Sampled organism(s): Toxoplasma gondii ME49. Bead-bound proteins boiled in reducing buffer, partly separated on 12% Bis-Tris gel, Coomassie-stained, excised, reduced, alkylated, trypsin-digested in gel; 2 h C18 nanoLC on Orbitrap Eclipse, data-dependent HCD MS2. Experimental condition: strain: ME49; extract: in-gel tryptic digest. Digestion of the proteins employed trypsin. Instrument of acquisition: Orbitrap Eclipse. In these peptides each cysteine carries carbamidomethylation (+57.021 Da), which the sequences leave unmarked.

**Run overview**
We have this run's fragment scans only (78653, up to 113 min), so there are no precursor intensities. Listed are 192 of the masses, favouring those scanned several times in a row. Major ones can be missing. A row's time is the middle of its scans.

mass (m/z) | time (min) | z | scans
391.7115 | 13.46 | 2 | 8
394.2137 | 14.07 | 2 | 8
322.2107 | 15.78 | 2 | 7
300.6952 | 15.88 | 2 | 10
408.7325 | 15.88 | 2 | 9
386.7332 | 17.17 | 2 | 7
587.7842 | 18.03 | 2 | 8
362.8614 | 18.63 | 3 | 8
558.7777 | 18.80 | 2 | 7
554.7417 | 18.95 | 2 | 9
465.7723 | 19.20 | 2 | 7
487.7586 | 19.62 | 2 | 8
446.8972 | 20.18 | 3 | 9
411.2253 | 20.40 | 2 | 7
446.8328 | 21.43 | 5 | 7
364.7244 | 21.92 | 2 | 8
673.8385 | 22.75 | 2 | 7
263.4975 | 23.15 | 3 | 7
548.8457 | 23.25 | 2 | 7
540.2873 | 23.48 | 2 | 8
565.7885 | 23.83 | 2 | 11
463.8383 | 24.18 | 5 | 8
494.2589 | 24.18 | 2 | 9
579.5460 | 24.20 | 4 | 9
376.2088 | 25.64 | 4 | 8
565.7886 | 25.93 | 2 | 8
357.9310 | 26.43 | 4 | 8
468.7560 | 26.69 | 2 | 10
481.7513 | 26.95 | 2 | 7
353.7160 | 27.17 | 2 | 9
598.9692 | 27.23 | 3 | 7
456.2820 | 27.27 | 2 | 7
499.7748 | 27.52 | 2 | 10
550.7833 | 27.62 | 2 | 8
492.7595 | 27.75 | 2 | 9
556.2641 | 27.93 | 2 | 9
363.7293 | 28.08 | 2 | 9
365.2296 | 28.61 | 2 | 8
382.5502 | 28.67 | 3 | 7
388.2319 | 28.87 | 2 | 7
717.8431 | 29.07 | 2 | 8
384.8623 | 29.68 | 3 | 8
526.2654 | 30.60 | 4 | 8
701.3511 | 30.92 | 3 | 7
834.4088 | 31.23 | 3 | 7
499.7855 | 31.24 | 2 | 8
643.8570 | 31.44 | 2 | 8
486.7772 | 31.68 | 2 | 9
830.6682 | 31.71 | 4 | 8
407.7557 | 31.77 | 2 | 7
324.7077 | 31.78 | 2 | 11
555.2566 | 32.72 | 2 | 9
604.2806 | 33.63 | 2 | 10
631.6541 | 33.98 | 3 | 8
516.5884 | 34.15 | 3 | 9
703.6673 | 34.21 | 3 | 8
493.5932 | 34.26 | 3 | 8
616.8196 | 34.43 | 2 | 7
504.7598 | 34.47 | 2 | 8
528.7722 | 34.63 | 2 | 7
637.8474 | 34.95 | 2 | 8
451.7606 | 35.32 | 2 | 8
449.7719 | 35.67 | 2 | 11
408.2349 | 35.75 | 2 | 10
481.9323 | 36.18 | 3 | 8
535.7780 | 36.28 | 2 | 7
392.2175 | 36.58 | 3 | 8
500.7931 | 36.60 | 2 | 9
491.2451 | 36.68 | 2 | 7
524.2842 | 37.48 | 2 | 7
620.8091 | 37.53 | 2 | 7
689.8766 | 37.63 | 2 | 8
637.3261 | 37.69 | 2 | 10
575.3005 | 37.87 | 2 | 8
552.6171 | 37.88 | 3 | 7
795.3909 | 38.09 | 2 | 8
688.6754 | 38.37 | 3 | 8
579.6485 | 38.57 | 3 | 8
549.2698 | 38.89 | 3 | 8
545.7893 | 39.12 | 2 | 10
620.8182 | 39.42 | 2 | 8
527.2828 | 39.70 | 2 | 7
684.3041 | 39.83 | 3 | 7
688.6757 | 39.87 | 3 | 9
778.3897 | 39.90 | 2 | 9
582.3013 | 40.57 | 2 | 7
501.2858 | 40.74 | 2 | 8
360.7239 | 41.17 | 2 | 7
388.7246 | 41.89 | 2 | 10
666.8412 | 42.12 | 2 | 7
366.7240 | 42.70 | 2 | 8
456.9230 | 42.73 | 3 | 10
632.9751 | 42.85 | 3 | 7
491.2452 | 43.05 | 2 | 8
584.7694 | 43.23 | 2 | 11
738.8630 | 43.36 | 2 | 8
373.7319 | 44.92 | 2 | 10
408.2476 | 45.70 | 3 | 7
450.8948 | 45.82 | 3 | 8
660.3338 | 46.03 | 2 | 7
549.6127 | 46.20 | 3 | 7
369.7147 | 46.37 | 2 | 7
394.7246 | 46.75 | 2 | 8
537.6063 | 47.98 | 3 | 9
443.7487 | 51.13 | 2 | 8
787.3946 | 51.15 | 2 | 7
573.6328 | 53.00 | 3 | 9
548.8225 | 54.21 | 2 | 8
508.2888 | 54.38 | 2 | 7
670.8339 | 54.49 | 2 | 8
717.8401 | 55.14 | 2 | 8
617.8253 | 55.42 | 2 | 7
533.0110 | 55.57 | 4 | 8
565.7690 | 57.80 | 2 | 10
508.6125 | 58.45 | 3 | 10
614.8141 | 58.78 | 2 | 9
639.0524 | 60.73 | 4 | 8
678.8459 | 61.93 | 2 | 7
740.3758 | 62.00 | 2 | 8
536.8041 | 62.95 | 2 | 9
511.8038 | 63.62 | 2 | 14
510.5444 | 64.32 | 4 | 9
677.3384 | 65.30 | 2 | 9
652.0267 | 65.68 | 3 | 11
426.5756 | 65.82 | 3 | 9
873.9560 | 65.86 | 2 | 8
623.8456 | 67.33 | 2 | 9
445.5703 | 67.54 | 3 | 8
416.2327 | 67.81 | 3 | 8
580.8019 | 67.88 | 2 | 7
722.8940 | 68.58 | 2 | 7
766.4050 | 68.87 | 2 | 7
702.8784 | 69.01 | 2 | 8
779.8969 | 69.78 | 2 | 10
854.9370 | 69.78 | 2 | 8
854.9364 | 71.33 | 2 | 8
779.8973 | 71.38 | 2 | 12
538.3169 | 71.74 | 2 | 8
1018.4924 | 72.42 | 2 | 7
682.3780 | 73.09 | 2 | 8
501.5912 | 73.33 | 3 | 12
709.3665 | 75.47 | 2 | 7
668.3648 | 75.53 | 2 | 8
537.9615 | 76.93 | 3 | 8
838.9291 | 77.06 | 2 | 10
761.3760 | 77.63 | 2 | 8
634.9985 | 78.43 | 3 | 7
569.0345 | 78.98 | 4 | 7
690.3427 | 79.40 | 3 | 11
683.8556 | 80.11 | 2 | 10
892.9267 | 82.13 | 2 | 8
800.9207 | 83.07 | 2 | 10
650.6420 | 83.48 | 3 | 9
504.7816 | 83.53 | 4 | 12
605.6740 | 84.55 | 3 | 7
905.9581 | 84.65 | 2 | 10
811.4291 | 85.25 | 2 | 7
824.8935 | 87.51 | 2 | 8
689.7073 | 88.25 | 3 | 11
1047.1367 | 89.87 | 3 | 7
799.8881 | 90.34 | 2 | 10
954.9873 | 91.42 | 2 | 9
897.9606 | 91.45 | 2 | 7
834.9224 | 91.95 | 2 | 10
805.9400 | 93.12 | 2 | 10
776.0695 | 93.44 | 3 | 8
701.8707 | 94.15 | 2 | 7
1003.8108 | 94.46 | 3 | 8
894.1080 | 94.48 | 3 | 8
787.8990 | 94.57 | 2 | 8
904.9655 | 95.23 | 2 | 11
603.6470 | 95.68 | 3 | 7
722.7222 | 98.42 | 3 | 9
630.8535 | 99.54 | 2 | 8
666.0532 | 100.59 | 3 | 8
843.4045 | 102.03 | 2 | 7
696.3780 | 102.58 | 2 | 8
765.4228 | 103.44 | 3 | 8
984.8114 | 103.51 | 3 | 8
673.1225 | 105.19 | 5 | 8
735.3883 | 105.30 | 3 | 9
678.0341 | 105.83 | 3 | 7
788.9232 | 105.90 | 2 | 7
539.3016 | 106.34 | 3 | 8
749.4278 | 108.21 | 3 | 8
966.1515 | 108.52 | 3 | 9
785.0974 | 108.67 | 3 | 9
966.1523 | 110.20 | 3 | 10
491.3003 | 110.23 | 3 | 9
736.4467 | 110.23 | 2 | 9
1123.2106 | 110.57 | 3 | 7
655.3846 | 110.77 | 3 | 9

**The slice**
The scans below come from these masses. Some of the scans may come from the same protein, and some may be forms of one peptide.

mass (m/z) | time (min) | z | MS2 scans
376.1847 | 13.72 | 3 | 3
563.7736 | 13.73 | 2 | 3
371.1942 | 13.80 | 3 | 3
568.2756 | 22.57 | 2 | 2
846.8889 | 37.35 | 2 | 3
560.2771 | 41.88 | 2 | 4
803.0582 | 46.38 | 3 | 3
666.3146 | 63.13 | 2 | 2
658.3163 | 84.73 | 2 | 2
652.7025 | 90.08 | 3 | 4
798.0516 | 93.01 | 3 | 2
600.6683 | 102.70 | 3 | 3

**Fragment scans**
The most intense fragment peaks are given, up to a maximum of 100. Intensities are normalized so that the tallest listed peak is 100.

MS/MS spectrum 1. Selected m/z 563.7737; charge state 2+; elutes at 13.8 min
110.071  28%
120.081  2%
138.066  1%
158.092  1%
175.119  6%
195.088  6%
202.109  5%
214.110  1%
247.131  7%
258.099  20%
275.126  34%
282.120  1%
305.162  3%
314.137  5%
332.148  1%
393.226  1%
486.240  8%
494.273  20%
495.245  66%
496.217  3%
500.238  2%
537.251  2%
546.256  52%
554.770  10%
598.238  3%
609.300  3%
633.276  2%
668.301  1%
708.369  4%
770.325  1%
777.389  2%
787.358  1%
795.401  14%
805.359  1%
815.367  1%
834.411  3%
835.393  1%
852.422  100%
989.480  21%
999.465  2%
Peak annotations: 175.119 is y1 +R, 393.226 is y3 +AF, 494.273 is y4 +T, 609.300 is y5 +D, 708.369 is y6 +V, 795.401 is y7 +S, 852.422 is y8 +G, 989.480 is y9 +H, 495.245 is y9 2+, 275.126 is b2 +HH, 332.148 is b3 +G, 633.276 is b6 +SVD, 805.359 is b8 +TA, 158.092 is y1-NH3, 305.162 is y2-NH3, 777.389 is y7-H2O, 834.411 is y8-H2O, 835.393 is y8-NH3, 486.240 is y9-H2O 2+, 314.137 is b3-H2O, 500.238 is b5-H2O, 247.131 is a2, 554.770 is precursor-H2O 2+, 195.088 is internal HG, 282.120 is internal HGS, 110.071 is imm. H, 120.081 is imm. F
Interpretation: HHGSVDTAFR (prob. 99%)

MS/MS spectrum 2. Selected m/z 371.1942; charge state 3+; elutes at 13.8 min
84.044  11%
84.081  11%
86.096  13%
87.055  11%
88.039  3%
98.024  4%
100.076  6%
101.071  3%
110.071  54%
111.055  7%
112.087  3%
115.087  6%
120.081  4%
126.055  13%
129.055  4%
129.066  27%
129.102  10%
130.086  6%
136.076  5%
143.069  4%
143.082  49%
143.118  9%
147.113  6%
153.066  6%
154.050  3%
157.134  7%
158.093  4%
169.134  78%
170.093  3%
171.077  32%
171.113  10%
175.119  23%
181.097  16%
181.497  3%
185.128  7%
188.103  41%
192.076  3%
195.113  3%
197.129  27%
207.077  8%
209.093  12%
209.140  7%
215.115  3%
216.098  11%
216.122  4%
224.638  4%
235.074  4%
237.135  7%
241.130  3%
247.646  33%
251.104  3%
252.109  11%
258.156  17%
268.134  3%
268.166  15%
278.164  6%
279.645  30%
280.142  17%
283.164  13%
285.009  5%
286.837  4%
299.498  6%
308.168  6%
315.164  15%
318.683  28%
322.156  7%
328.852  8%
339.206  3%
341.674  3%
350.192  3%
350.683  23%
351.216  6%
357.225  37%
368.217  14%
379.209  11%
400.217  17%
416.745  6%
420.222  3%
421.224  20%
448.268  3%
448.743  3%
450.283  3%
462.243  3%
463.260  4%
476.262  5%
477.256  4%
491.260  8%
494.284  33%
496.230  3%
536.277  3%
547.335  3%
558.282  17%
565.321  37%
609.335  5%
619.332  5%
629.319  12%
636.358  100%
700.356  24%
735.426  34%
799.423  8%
Peak annotations: 175.119 is y1 +R, 322.156 is y2 +M(ox), 421.224 is y3 +V, 558.282 is y4 +H, 279.645 is y4 2+, 629.319 is y5 +A, 315.164 is y5 2+, 700.356 is y6 +A, 350.683 is y6 2+, 799.423 is y7 +V, 400.217 is y7 2+, 448.743 is y8 2+ +P, 299.498 is y8 3+, 216.098 is b2 +NT, 158.093 is y1-NH3, 258.156 is y2-CH4SO, 153.066 is y2-NH3 2+, 357.225 is y3-CH4SO, 494.284 is y4-CH4SO, 247.646 is y4-CH4SO 2+, 565.321 is y5-CH4SO, 283.164 is y5-CH4SO 2+, 636.358 is y6-CH4SO, 318.683 is y6-CH4SO 2+, 735.426 is y7-CH4SO, 368.217 is y7-CH4SO 2+, 416.745 is y8-CH4SO 2+, 87.055 is a1, 188.103 is a2, 268.166 is internal PVA, 280.142 is internal AAH, 339.206 is internal PVAA, 379.209 is internal VAAH, 476.262 is internal PVAAH, 110.071 is imm. H, 112.087 is imm. R-NH3
Interpretation: NTPVAAHVM(ox)R (prob. 99%)

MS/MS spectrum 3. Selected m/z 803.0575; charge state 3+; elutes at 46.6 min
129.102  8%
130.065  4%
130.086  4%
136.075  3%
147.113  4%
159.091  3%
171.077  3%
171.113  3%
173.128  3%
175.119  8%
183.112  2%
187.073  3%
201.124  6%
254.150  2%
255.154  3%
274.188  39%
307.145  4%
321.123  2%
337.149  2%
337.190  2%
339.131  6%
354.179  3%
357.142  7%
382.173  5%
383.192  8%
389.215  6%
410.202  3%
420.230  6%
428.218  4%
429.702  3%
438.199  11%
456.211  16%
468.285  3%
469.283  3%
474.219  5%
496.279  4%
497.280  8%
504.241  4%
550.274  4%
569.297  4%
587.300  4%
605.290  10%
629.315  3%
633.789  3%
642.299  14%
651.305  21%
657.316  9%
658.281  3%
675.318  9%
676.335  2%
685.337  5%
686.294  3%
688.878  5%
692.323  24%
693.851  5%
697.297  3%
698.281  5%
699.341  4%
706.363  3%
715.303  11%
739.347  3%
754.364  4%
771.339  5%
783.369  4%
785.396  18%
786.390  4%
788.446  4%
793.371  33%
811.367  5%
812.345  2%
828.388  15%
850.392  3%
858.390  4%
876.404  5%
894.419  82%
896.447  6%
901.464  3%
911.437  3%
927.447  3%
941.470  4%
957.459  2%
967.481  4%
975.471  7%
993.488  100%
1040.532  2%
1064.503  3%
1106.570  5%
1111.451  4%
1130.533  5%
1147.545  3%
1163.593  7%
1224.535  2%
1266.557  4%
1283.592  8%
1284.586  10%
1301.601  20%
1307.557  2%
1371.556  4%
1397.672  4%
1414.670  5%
Peak annotations: 175.119 is y1 +R, 274.188 is y2 +V, 389.215 is y3 +D, 504.241 is y4 +D, 605.290 is y5 +T, 692.323 is y6 +S, 793.371 is y7 +T, 894.419 is y8 +T, 993.488 is y9 +V, 1106.570 is y10 +I, 1163.593 is y11 +G, 967.481 is y18 2+, 187.073 is b2 +EG, 474.219 is b5 +STV, 587.300 is b6 +I, 901.464 is b9 +KGE, 1130.533 is b11 +ND, 1301.601 is b13 +NG, 651.305 is b13 2+, 876.404 is y8-H2O, 975.471 is y9-H2O, 357.142 is b4-H2O, 456.211 is b5-H2O, 569.297 is b6-H2O, 1283.592 is b13-H2O, 642.299 is b13-H2O 2+, 171.113 is internal GI, 173.128 is internal TV-CO, 183.112 is internal TV-H2O, 201.124 is internal TV, 1284.586 is b13-H2O M+1
Interpretation: EGSTVIKGENDNGIVTTSTDDVR (prob. 99%)

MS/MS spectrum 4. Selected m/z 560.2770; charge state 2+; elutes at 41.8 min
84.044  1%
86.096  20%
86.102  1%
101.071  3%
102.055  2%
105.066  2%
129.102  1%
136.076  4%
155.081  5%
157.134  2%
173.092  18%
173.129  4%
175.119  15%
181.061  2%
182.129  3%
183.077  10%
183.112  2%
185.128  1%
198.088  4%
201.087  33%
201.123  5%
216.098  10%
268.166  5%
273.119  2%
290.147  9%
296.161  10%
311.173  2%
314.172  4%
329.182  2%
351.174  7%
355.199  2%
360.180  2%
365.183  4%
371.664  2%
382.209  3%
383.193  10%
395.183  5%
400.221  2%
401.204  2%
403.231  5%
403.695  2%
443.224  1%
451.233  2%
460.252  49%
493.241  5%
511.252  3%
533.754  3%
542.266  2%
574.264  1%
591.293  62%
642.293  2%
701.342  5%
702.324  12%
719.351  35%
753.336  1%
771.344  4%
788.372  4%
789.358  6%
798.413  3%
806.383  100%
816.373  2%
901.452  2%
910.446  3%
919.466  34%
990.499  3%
Peak annotations: 175.119 is y1 +R, 290.147 is y2 +D, 403.231 is y3 +I, 460.252 is y4 +G, 591.293 is y5 +M, 719.351 is y6 +Q, 360.180 is y6 2+, 806.383 is y7 +S, 403.695 is y7 2+, 919.466 is y8 +L, 990.499 is y9 +A, 201.087 is b2 +EA, 314.172 is b3 +L, 401.204 is b4 +S, 273.119 is y2-NH3, 443.224 is y4-NH3, 574.264 is y5-NH3, 701.342 is y6-H2O, 702.324 is y6-NH3, 351.174 is y6-H2O 2+, 788.372 is y7-H2O, 789.358 is y7-NH3, 395.183 is y7-NH3 2+, 901.452 is y8-H2O, 451.233 is y8-H2O 2+, 183.077 is b2-H2O, 296.161 is b3-H2O, 383.193 is b4-H2O, 511.252 is b5-H2O, 642.293 is b6-H2O, 102.055 is a1, 173.092 is a2, 157.134 is internal AL-CO, 173.129 is internal LS-CO, 183.112 is internal LS-H2O, 185.128 is internal AL, 198.088 is internal SQ-H2O, 201.123 is internal LS, 216.098 is internal SQ, 311.173 is internal LSQ-H2O, 329.182 is internal LSQ, 400.221 is internal ALSQ, 84.044 is imm. E-H2O, 86.096 is imm. L/I, 101.071 is imm. Q
Interpretation: EALSQMGIDR (prob. 99%)

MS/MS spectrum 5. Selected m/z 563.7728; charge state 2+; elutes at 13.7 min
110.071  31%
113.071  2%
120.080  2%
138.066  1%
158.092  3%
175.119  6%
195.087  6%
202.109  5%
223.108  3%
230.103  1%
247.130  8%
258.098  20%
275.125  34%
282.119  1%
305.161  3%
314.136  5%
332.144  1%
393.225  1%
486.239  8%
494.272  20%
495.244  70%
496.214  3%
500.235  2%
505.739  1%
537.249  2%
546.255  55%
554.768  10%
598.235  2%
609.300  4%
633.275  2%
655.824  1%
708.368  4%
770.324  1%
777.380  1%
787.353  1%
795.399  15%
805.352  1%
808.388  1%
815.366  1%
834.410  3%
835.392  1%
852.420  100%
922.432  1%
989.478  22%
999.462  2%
Same precursor as scan 1 and at about the same time. Shared peaks include scan 1's y3, y4, y5, y6, y7, y8, y9 and y9 2+.
Peak annotations: 175.119 is y1 +R, 393.225 is y3 +AF, 494.272 is y4 +T, 609.300 is y5 +D, 708.368 is y6 +V, 795.399 is y7 +S, 852.420 is y8 +G, 989.478 is y9 +H, 495.244 is y9 2+, 275.125 is b2 +HH, 332.144 is b3 +G, 633.275 is b6 +SVD, 805.352 is b8 +TA, 158.092 is y1-NH3, 305.161 is y2-NH3, 834.410 is y8-H2O, 835.392 is y8-NH3, 486.239 is y9-H2O 2+, 314.136 is b3-H2O, 500.235 is b5-H2O, 787.353 is b8-H2O, 247.130 is a2, 554.768 is precursor-H2O 2+, 195.087 is internal HG, 282.119 is internal HGS, 110.071 is imm. H, 120.080 is imm. F
Interpretation: HHGSVDTAFR (prob. 99%)

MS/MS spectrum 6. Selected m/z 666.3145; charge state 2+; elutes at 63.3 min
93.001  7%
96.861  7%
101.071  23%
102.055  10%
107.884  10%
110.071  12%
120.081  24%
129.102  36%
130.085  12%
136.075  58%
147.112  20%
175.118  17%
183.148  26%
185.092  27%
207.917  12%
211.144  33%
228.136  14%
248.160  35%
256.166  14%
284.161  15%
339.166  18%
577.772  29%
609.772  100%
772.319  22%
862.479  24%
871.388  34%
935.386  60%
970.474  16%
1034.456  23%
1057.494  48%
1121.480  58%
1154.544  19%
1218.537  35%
Peak annotations: 147.112 is y1 +K, 248.160 is y2 +T, 772.319 is y6, 935.386 is y7 +Y, 1034.456 is y8 +V, 1121.480 is y9 +S, 1218.537 is y10 +P, 609.772 is y10 2+, 211.144 is b2 +IP, 129.102 is y1-H2O, 130.085 is y1-NH3, 871.388 is y7-CH4SO, 1154.544 is y10-CH4SO, 577.772 is y10-CH4SO 2+, 183.148 is a2, 185.092 is internal PS, 284.161 is internal PSV, 120.081 is imm. F, 136.075 is imm. Y
Interpretation: IPSVYDM(ox)FDTK (prob. 99%)

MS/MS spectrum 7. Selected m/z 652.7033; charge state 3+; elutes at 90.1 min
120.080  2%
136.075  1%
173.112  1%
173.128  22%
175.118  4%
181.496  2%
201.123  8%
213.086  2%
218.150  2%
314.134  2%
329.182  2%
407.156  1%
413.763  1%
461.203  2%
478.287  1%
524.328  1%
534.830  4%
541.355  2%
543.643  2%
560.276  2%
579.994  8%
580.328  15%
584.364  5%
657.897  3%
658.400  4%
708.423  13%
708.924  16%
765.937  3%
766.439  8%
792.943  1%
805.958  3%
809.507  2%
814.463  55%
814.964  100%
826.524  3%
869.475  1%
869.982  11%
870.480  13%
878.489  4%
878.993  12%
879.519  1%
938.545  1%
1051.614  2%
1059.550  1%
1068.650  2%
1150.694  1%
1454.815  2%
Peak annotations: 175.118 is y1 +R, 541.355 is y4 +PIR, 826.524 is y7 +ATL, 413.763 is y7 2+, 478.287 is y8 2+ +E, 1068.650 is y9 +L, 534.830 is y9 2+, 584.364 is y10 2+ +V, 657.897 is y11 2+ +F, 708.423 is y12 2+ +T, 765.937 is y13 2+ +D, 814.463 is y14 2+ +P, 878.489 is y15 2+ +Q, 201.123 is b2 +SL, 329.182 is b3 +Q, 524.328 is y4-NH3, 938.545 is y8-NH3, 1051.614 is y9-NH3, 1150.694 is y10-NH3, 869.982 is y15-NH3 2+, 173.128 is a2, 213.086 is internal PD, 314.134 is internal PDT, 461.203 is internal PDTF, 120.080 is imm. F, 658.400 is y11 2+ M+1, 708.924 is y12 2+ M+1, 814.964 is y14 2+ M+1, 870.480 is y15-NH3 2+ M+1
Interpretation: SLQPDTFVLEATLPIRR (prob. 99%)

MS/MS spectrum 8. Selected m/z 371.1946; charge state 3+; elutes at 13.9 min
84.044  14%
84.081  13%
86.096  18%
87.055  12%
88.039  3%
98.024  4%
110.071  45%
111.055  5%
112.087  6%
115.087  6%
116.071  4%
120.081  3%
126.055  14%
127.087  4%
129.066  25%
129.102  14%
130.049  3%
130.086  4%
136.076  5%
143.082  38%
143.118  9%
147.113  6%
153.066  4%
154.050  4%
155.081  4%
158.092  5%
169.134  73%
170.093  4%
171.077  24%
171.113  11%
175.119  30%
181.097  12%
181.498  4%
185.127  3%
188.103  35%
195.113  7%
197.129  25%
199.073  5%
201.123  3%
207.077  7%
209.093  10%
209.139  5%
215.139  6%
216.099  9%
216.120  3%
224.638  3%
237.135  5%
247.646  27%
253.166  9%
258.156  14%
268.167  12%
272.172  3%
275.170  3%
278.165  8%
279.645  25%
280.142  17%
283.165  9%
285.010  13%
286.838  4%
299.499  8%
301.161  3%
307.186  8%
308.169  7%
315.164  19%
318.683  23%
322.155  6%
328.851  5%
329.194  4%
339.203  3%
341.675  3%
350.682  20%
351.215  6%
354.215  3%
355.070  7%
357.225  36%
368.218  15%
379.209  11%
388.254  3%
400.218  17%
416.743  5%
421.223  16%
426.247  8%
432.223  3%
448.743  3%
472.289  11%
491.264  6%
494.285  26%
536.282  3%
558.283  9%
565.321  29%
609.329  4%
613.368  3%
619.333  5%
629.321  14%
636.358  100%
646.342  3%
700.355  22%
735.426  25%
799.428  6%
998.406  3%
Same precursor as scan 2 and at about the same time. The peaks in common include scan 2's y5, y5 2+, y6, y6 2+, y7, y7 2+, y8 2+ and y8 3+.
Peak annotations: 175.119 is y1 +R, 322.155 is y2 +M(ox), 421.223 is y3 +V, 558.283 is y4 +H, 279.645 is y4 2+, 629.321 is y5 +A, 315.164 is y5 2+, 700.355 is y6 +A, 350.682 is y6 2+, 799.428 is y7 +V, 400.218 is y7 2+, 448.743 is y8 2+ +P, 299.499 is y8 3+, 216.099 is b2 +NT, 158.092 is y1-NH3, 258.156 is y2-CH4SO, 153.066 is y2-NH3 2+, 357.225 is y3-CH4SO, 494.285 is y4-CH4SO, 247.646 is y4-CH4SO 2+, 565.321 is y5-CH4SO, 283.165 is y5-CH4SO 2+, 636.358 is y6-CH4SO, 318.683 is y6-CH4SO 2+, 735.426 is y7-CH4SO, 368.218 is y7-CH4SO 2+, 416.743 is y8-CH4SO 2+, 199.073 is b2-NH3, 536.282 is b6-H2O, 87.055 is a1, 188.103 is a2, 268.167 is internal PVA, 280.142 is internal AAH, 339.203 is internal PVAA, 379.209 is internal VAAH, 110.071 is imm. H, 112.087 is imm. R-NH3
Interpretation: NTPVAAHVM(ox)R (prob. 99%)

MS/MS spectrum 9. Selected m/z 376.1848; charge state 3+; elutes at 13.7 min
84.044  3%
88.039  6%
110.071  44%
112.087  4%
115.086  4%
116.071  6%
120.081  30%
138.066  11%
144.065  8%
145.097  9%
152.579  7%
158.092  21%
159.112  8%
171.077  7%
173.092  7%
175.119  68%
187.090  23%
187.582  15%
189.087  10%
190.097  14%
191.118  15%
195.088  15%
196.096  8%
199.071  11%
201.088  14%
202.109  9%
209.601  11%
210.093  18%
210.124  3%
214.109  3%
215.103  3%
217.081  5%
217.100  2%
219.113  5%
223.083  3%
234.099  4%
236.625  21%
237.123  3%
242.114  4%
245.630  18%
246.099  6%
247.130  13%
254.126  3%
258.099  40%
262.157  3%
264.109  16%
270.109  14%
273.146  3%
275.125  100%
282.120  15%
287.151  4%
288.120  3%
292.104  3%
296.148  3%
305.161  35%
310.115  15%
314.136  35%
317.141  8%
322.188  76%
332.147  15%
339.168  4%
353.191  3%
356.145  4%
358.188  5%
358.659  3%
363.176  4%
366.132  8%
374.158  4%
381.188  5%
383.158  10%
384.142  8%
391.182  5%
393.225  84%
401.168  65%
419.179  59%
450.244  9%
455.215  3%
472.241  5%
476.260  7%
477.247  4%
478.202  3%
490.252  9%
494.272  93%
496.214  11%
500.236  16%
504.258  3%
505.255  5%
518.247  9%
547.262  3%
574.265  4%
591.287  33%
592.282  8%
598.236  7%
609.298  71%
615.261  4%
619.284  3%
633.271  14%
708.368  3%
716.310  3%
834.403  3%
The same neutral mass as scan 1, at another charge and at about the same time. Recurring here: scan 1's b2, b3, b6, y1, y3, y4, y5 and y6.
Peak annotations: 175.119 is y1 +R, 322.188 is y2 +F, 393.225 is y3 +A, 494.272 is y4 +T, 609.298 is y5 +D, 708.368 is y6 +V, 275.125 is b2 +HH, 138.066 is b2 2+, 332.147 is b3 +G, 419.179 is b4 +S, 210.093 is b4 2+, 518.247 is b5 +V, 633.271 is b6 +D, 317.141 is b6 2+, 158.092 is y1-NH3, 305.161 is y2-NH3, 476.260 is y4-H2O, 477.247 is y4-NH3, 591.287 is y5-H2O, 296.148 is y5-H2O 2+, 834.403 is y8-H2O, 314.136 is b3-H2O, 401.168 is b4-H2O, 201.088 is b4-H2O 2+, 500.236 is b5-H2O, 615.261 is b6-H2O, 716.310 is b7-H2O, 358.659 is b7-H2O 2+, 247.130 is a2, 391.182 is a4, 490.252 is a5, 145.097 is internal TA-CO, 173.092 is internal TA, 189.087 is internal DT-CO, 191.118 is internal AF-CO, 195.088 is internal HG, 199.071 is internal DT-H2O, 215.103 is internal VD, 217.081 is internal DT, 219.113 is internal AF, 264.109 is internal HGS-H2O, 270.109 is internal DTA-H2O, 282.120 is internal HGS, 288.120 is internal DTA, 381.188 is internal HGSV, 88.039 is imm. D, 110.071 is imm. H, 112.087 is imm. R-NH3, 120.081 is imm. F
Interpretation: HHGSVDTAFR (prob. 99%)

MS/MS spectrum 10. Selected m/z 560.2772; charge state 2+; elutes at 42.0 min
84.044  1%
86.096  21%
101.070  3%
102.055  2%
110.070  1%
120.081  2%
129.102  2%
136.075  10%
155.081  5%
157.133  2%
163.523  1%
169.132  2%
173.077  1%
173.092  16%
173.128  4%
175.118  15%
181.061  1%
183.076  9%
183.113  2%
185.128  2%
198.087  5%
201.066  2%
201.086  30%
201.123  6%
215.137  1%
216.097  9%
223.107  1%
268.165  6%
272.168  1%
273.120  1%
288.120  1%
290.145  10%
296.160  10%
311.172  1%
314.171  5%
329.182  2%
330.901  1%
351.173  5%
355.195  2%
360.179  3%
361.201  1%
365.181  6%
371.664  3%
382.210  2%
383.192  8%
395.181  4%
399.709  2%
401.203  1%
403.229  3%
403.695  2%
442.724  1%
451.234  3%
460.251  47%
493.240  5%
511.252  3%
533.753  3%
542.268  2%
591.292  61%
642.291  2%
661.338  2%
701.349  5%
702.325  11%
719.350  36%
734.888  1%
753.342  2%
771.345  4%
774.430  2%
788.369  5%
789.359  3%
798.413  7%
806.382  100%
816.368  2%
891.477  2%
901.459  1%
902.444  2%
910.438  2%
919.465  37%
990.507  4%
Same precursor as scan 4 and at about the same time. Recurring here: scan 4's y4, y5, y6, y6 2+, y7, y7 2+, y8 and y9.
Peak annotations: 175.118 is y1 +R, 290.145 is y2 +D, 403.229 is y3 +I, 460.251 is y4 +G, 591.292 is y5 +M, 719.350 is y6 +Q, 360.179 is y6 2+, 806.382 is y7 +S, 403.695 is y7 2+, 919.465 is y8 +L, 990.507 is y9 +A, 201.086 is b2 +EA, 314.171 is b3 +L, 401.203 is b4 +S, 273.120 is y2-NH3, 702.325 is y6-NH3, 351.173 is y6-H2O 2+, 788.369 is y7-H2O, 789.359 is y7-NH3, 395.181 is y7-NH3 2+, 901.459 is y8-H2O, 902.444 is y8-NH3, 451.234 is y8-H2O 2+, 183.076 is b2-H2O, 296.160 is b3-H2O, 383.192 is b4-H2O, 511.252 is b5-H2O, 642.291 is b6-H2O, 102.055 is a1, 173.092 is a2, 157.133 is internal AL-CO, 173.128 is internal LS-CO, 183.113 is internal LS-H2O, 185.128 is internal AL, 198.087 is internal SQ-H2O, 201.123 is internal LS, 216.097 is internal SQ, 311.172 is internal LSQ-H2O, 329.182 is internal LSQ, 84.044 is imm. E-H2O, 86.096 is imm. L/I, 101.070 is imm. Q
Interpretation: EALSQMGIDR (prob. 99%)

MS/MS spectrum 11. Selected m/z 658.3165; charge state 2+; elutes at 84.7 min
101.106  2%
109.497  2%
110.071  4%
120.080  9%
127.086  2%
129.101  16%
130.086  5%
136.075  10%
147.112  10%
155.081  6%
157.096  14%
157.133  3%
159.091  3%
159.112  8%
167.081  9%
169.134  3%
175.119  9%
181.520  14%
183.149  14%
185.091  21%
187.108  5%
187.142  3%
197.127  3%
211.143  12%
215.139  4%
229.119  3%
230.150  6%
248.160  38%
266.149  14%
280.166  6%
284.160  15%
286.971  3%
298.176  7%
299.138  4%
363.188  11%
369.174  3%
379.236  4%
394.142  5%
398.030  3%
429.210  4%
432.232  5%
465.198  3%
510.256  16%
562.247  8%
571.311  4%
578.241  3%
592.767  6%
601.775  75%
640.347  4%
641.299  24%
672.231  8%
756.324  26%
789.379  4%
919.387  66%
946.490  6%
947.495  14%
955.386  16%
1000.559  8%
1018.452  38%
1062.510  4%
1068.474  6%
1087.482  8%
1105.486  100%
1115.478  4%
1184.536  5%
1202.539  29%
Relative to scan 6, this peptide measures about 16.00 Da lighter. The peaks in common include scan 6's b2, y1 and y2. Moved by the same mass: scan 6's y6 to 756.324, y7 to 919.387, y8 to 1018.452, y9 to 1105.486, y10 to 1202.539.
Peak annotations: 147.112 is y1 +K, 248.160 is y2 +T, 363.188 is y3 +D, 510.256 is y4 +F, 641.299 is y5 +M, 756.324 is y6 +D, 919.387 is y7 +Y, 1018.452 is y8 +V, 1105.486 is y9 +S, 1202.539 is y10 +P, 601.775 is y10 2+, 211.143 is b2 +IP, 298.176 is b3 +S, 1068.474 is b9, 129.101 is y1-H2O, 130.086 is y1-NH3, 230.150 is y2-H2O, 1087.482 is y9-H2O, 1184.536 is y10-H2O, 592.767 is y10-H2O 2+, 280.166 is b3-H2O, 379.236 is b4-H2O, 183.149 is a2, 157.096 is internal PS-CO, 159.112 is internal SV-CO, 167.081 is internal PS-H2O, 185.091 is internal PS, 187.108 is internal SV, 266.149 is internal PSV-H2O, 284.160 is internal PSV, 394.142 is internal DMF, 465.198 is internal SVYD, 562.247 is internal PSVYD, 101.106 is imm. K, 120.080 is imm. F, 136.075 is imm. Y
Interpretation: IPSVYDMFDTK (prob. 99%)

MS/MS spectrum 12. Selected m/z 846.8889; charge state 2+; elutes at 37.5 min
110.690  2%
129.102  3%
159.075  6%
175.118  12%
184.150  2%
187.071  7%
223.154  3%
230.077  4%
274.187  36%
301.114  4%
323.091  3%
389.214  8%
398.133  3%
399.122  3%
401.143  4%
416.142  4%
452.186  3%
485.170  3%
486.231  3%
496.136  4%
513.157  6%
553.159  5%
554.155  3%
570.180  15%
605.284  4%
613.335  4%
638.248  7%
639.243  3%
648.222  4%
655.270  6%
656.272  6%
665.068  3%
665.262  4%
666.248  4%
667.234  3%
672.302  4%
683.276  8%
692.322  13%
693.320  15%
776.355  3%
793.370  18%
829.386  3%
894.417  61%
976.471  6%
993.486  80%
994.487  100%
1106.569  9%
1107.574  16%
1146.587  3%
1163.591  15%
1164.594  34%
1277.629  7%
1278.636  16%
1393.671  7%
Compared with scan 3, the neutral mass is about 714.39 Da lighter. Shared peaks include that scan's y3, y5, y6, y7, y8, y9, y10 and y11. Moved by the same mass: scan 3's b9 to 187.071 (b2 here), b11 to 416.142 (b4 here).
Peak annotations: 175.118 is y1 +R, 274.187 is y2 +V, 389.214 is y3 +D, 605.284 is y5 +TD, 692.322 is y6 +S, 793.370 is y7 +T, 894.417 is y8 +T, 993.486 is y9 +V, 1106.569 is y10 +I, 1163.591 is y11 +G, 1277.629 is y12 +N, 187.071 is b2 +GE, 301.114 is b3 +N, 416.142 is b4 +D, 486.231 is y4-H2O, 398.133 is b4-H2O, 513.157 is b5-NH3, 570.180 is b6-NH3, 159.075 is a2, 230.077 is internal ND, 401.143 is internal NDNG, 994.487 is y9 M+1
Interpretation: GENDNGIVTTSTDDVR (prob. 99%)

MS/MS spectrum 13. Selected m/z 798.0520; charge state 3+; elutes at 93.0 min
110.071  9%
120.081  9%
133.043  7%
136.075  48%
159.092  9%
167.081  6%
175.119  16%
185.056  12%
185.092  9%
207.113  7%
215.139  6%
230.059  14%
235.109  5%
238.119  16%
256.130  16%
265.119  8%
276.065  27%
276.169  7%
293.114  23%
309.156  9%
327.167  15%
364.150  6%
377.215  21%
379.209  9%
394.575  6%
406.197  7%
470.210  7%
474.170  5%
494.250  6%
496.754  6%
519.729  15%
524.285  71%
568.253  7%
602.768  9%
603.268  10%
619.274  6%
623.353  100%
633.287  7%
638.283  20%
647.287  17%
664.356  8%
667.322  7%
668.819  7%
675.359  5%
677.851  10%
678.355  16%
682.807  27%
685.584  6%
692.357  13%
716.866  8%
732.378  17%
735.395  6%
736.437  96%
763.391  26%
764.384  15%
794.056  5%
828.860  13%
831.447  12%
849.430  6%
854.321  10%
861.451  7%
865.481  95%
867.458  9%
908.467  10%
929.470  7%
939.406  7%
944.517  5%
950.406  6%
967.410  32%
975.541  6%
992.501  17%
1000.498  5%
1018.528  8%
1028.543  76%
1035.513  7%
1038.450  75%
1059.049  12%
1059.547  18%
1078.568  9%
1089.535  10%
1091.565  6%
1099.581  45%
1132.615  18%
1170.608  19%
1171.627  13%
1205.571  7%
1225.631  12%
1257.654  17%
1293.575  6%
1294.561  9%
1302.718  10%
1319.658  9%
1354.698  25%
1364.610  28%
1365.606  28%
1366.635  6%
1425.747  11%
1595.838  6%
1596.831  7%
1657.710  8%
Peak annotations: 175.119 is y1 +R, 276.169 is y2 +T, 377.215 is y3 +T, 524.285 is y4 +F, 623.353 is y5 +V, 736.437 is y6 +I, 865.481 is y7 +E, 1028.543 is y8 +Y, 1099.581 is y9 +A, 1170.608 is y10 +A, 1257.654 is y11 +S, 1354.698 is y12 +P, 677.851 is y12 2+, 1425.747 is y13 +A, 1595.838 is y15 +GI, 1059.049 is y19 2+, 276.065 is b2 +CD, 474.170 is b4 +PT, 854.321 is b7 +WHG, 967.410 is b8 +I, 1038.450 is b9 +A, 519.729 is b9 2+, 568.253 is b10 2+ +P, 1293.575 is b12 +SA, 647.287 is b12 2+, 1364.610 is b13 +A, 682.807 is b13 2+, 828.860 is b15 2+ +YE, 602.768 is b11-H2O 2+, 638.283 is b12-H2O 2+, 133.043 is a1, 167.081 is internal PS-H2O, 185.092 is internal PS, 207.113 is internal AY-CO, 235.109 is internal AY, 238.119 is internal APS-H2O, 256.130 is internal APS, 265.119 is internal YE-CO, 293.114 is internal YE, 327.167 is internal APSA, 364.150 is internal AYE, 379.209 is internal HGIA, 406.197 is internal YEI, 494.250 is internal WHGI, 619.274 is internal PSAAYE, 692.357 is internal PTWHGI, 110.071 is imm. H, 120.081 is imm. F, 136.075 is imm. Y, 159.092 is imm. W, 603.268 is b11-H2O 2+ M+1, 678.355 is y12 2+ M+1, 1059.547 is y19 2+ M+1, 1365.606 is b13 M+1, 1596.831 is y15 M+1
Interpretation: CDPTWHGIAPSAAYEIVFTTR (prob. 99%)

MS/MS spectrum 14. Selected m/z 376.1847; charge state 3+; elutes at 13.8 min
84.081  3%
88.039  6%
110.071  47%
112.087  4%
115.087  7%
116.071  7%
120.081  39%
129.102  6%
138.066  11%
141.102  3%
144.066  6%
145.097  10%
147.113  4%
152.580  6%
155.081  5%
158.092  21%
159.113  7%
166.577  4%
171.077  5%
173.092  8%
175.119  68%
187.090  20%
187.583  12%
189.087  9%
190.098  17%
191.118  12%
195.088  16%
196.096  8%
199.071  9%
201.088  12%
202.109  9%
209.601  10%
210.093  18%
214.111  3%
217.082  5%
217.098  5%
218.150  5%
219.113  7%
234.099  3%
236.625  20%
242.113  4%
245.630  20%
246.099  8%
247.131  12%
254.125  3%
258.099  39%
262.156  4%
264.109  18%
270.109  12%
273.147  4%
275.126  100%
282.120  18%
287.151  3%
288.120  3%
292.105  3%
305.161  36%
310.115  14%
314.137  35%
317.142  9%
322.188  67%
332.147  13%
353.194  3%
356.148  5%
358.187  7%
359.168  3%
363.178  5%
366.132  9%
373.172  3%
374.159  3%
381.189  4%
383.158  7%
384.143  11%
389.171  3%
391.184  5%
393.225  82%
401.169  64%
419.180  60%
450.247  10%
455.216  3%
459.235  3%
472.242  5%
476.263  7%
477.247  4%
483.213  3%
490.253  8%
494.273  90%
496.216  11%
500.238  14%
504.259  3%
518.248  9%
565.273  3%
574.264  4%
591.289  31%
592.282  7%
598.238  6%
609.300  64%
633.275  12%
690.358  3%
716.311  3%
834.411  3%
Same precursor as scan 9 and at about the same time. Shared peaks include scan 9's b5, b6, b6 2+, y1, y2, y3, y4 and y5.
Peak annotations: 175.119 is y1 +R, 322.188 is y2 +F, 393.225 is y3 +A, 494.273 is y4 +T, 609.300 is y5 +D, 275.126 is b2 +HH, 138.066 is b2 2+, 332.147 is b3 +G, 166.577 is b3 2+, 419.180 is b4 +S, 210.093 is b4 2+, 518.248 is b5 +V, 633.275 is b6 +D, 317.142 is b6 2+, 158.092 is y1-NH3, 305.161 is y2-NH3, 476.263 is y4-H2O, 477.247 is y4-NH3, 591.289 is y5-H2O, 690.358 is y6-H2O, 834.411 is y8-H2O, 314.137 is b3-H2O, 401.169 is b4-H2O, 201.088 is b4-H2O 2+, 500.238 is b5-H2O, 716.311 is b7-H2O, 247.131 is a2, 391.184 is a4, 490.253 is a5, 145.097 is internal TA-CO, 155.081 is internal TA-H2O, 173.092 is internal TA, 189.087 is internal DT-CO, 191.118 is internal AF-CO, 195.088 is internal HG, 199.071 is internal DT-H2O, 217.082 is internal DT, 219.113 is internal AF, 264.109 is internal HGS-H2O, 270.109 is internal DTA-H2O, 282.120 is internal HGS, 288.120 is internal DTA, 381.189 is internal HGSV, 88.039 is imm. D, 110.071 is imm. H, 112.087 is imm. R-NH3, 120.081 is imm. F
Interpretation: HHGSVDTAFR (prob. 99%)

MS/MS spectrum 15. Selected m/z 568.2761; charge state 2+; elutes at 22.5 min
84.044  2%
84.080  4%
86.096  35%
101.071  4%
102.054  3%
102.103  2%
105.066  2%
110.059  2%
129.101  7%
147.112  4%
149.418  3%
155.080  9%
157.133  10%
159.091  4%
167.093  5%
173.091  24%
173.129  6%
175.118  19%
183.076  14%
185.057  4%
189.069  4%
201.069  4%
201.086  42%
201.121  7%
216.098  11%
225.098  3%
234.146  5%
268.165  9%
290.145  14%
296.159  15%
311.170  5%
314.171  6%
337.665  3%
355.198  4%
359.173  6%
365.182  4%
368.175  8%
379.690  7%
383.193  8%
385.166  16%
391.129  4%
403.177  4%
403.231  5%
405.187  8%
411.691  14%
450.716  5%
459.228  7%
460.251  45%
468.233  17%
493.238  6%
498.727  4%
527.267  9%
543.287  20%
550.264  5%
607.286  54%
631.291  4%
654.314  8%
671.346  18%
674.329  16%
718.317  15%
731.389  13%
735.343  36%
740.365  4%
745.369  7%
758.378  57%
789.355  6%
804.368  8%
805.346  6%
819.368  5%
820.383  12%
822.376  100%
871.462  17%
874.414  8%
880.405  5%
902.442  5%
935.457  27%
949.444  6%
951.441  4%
Compared with scan 10, the neutral mass is about 16.00 Da heavier. The peaks in common include that scan's b2, b3, y1, y2, y3 and y4. Moved by the same mass, divided by the ion's charge: scan 10's y5 to 607.286, y6 to 735.343, y6 2+ to 368.175, y7 to 822.376, y7 2+ to 411.691.
Peak annotations: 175.118 is y1 +R, 290.145 is y2 +D, 403.231 is y3 +I, 460.251 is y4 +G, 607.286 is y5 +M(ox), 735.343 is y6 +Q, 368.175 is y6 2+, 822.376 is y7 +S, 411.691 is y7 2+, 935.457 is y8 +L, 468.233 is y8 2+, 201.086 is b2 +EA, 314.171 is b3 +L, 543.287 is y5-CH4SO, 671.346 is y6-CH4SO, 718.317 is y6-NH3, 359.173 is y6-H2O 2+, 758.378 is y7-CH4SO, 804.368 is y7-H2O, 805.346 is y7-NH3, 379.690 is y7-CH4SO 2+, 403.177 is y7-NH3 2+, 871.462 is y8-CH4SO, 459.228 is y8-H2O 2+, 183.076 is b2-H2O, 296.159 is b3-H2O, 383.193 is b4-H2O, 102.054 is a1, 173.091 is a2, 173.129 is internal LS-CO, 201.121 is internal LS, 216.098 is internal SQ, 84.044 is imm. E-H2O, 86.096 is imm. L/I, 101.071 is imm. Q
Interpretation: EALSQM(ox)GIDR (prob. 99%)

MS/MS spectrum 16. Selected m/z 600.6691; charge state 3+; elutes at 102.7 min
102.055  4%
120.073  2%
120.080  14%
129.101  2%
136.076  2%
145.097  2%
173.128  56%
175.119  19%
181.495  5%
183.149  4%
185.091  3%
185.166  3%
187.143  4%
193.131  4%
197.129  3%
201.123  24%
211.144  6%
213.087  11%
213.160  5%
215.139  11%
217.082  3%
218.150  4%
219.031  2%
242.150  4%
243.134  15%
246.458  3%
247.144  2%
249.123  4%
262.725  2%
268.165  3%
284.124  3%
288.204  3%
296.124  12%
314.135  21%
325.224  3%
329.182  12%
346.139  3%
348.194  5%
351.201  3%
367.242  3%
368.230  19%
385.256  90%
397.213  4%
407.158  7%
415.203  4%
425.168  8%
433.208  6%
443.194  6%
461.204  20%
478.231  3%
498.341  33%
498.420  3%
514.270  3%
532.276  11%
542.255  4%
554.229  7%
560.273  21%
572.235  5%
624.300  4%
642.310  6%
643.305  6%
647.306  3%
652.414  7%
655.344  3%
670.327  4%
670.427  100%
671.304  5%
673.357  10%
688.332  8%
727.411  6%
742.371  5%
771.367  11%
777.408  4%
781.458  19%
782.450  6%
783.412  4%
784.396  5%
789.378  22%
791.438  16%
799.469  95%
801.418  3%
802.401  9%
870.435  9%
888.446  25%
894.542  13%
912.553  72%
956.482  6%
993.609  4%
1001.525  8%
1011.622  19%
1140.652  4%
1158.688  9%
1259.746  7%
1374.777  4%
Compared with scan 7, the neutral mass is about 156.10 Da lighter. The peaks in common include that scan's b2, b3 and y1. Moved by the same mass: that scan's y4 to 385.256 (y3 here), y7 to 670.427 (y6 here), y9 to 912.553 (y8 here).
Peak annotations: 175.119 is y1 +R, 288.204 is y2 +I, 385.256 is y3 +P, 193.131 is y3 2+, 498.341 is y4 +L, 670.427 is y6 +AT, 799.469 is y7 +E, 912.553 is y8 +L, 1011.622 is y9 +V, 1158.688 is y10 +F, 1259.746 is y11 +T, 1374.777 is y12 +D, 201.123 is b2 +SL, 329.182 is b3 +Q, 642.310 is b6 +PDT, 789.378 is b7 +F, 888.446 is b8 +V, 1001.525 is b9 +L, 368.230 is y3-NH3, 652.414 is y6-H2O, 781.458 is y7-H2O, 894.542 is y8-H2O, 993.609 is y9-H2O, 727.411 is y13-H2O 2+, 791.438 is y14-H2O 2+, 624.300 is b6-H2O, 771.367 is b7-H2O, 870.435 is b8-H2O, 173.128 is a2, 183.149 is internal LP-CO, 185.091 is internal PD-CO, 185.166 is internal VL-CO, 187.143 is internal TL-CO, 197.129 is internal TL-H2O, 211.144 is internal LP, 213.087 is internal PD, 213.160 is internal VL, 215.139 is internal TL, 217.082 is internal DT, 242.150 is internal LQ, 243.134 is internal LE, 247.144 is internal FV, 249.123 is internal TF, 296.124 is internal PDT-H2O, 314.135 is internal PDT, 348.194 is internal TFV, 461.204 is internal PDTF, 560.273 is internal PDTFV, 673.357 is internal PDTFVL, 102.055 is imm. E, 120.080 is imm. F
Interpretation: SLQPDTFVLEATLPIR (prob. 99%)

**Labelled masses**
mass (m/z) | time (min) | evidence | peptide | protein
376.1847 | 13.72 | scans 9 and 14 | HHGSVDTAFR | Transmembrane protein (S8G1N9)
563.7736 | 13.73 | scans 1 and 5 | HHGSVDTAFR | Transmembrane protein (S8G1N9)
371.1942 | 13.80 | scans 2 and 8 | NTPVAAHVM(ox)R | Transmembrane protein (S8G1N9)
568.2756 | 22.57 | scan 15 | EALSQM(ox)GIDR | Transmembrane protein (S8G1N9)
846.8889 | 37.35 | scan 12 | GENDNGIVTTSTDDVR | Transmembrane protein (S8G1N9)
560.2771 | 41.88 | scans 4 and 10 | EALSQMGIDR | Transmembrane protein (S8G1N9)
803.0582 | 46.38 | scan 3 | EGSTVIKGENDNGIVTTSTDDVR | Transmembrane protein (S8G1N9)
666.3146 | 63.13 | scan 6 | IPSVYDM(ox)FDTK | Transmembrane protein (S8G1N9)
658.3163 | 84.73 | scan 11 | IPSVYDMFDTK | Transmembrane protein (S8G1N9)
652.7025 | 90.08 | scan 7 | SLQPDTFVLEATLPIRR | Transmembrane protein (S8G1N9)
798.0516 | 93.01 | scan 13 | CDPTWHGIAPSAAYEIVFTTR | Transmembrane protein (S8G1N9)
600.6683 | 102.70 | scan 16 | SLQPDTFVLEATLPIR | Transmembrane protein (S8G1N9)

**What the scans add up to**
- Scans 1, 2, 3, 4, 5, 6, 7, 8, 9, 10, 11, 12, 13, 14, 15 and 16: 9 peptides of Transmembrane protein (TGME49_299780, S8G1N9). These scans cover residues 51-114, 119-129 and 274-300 of its 545 residues.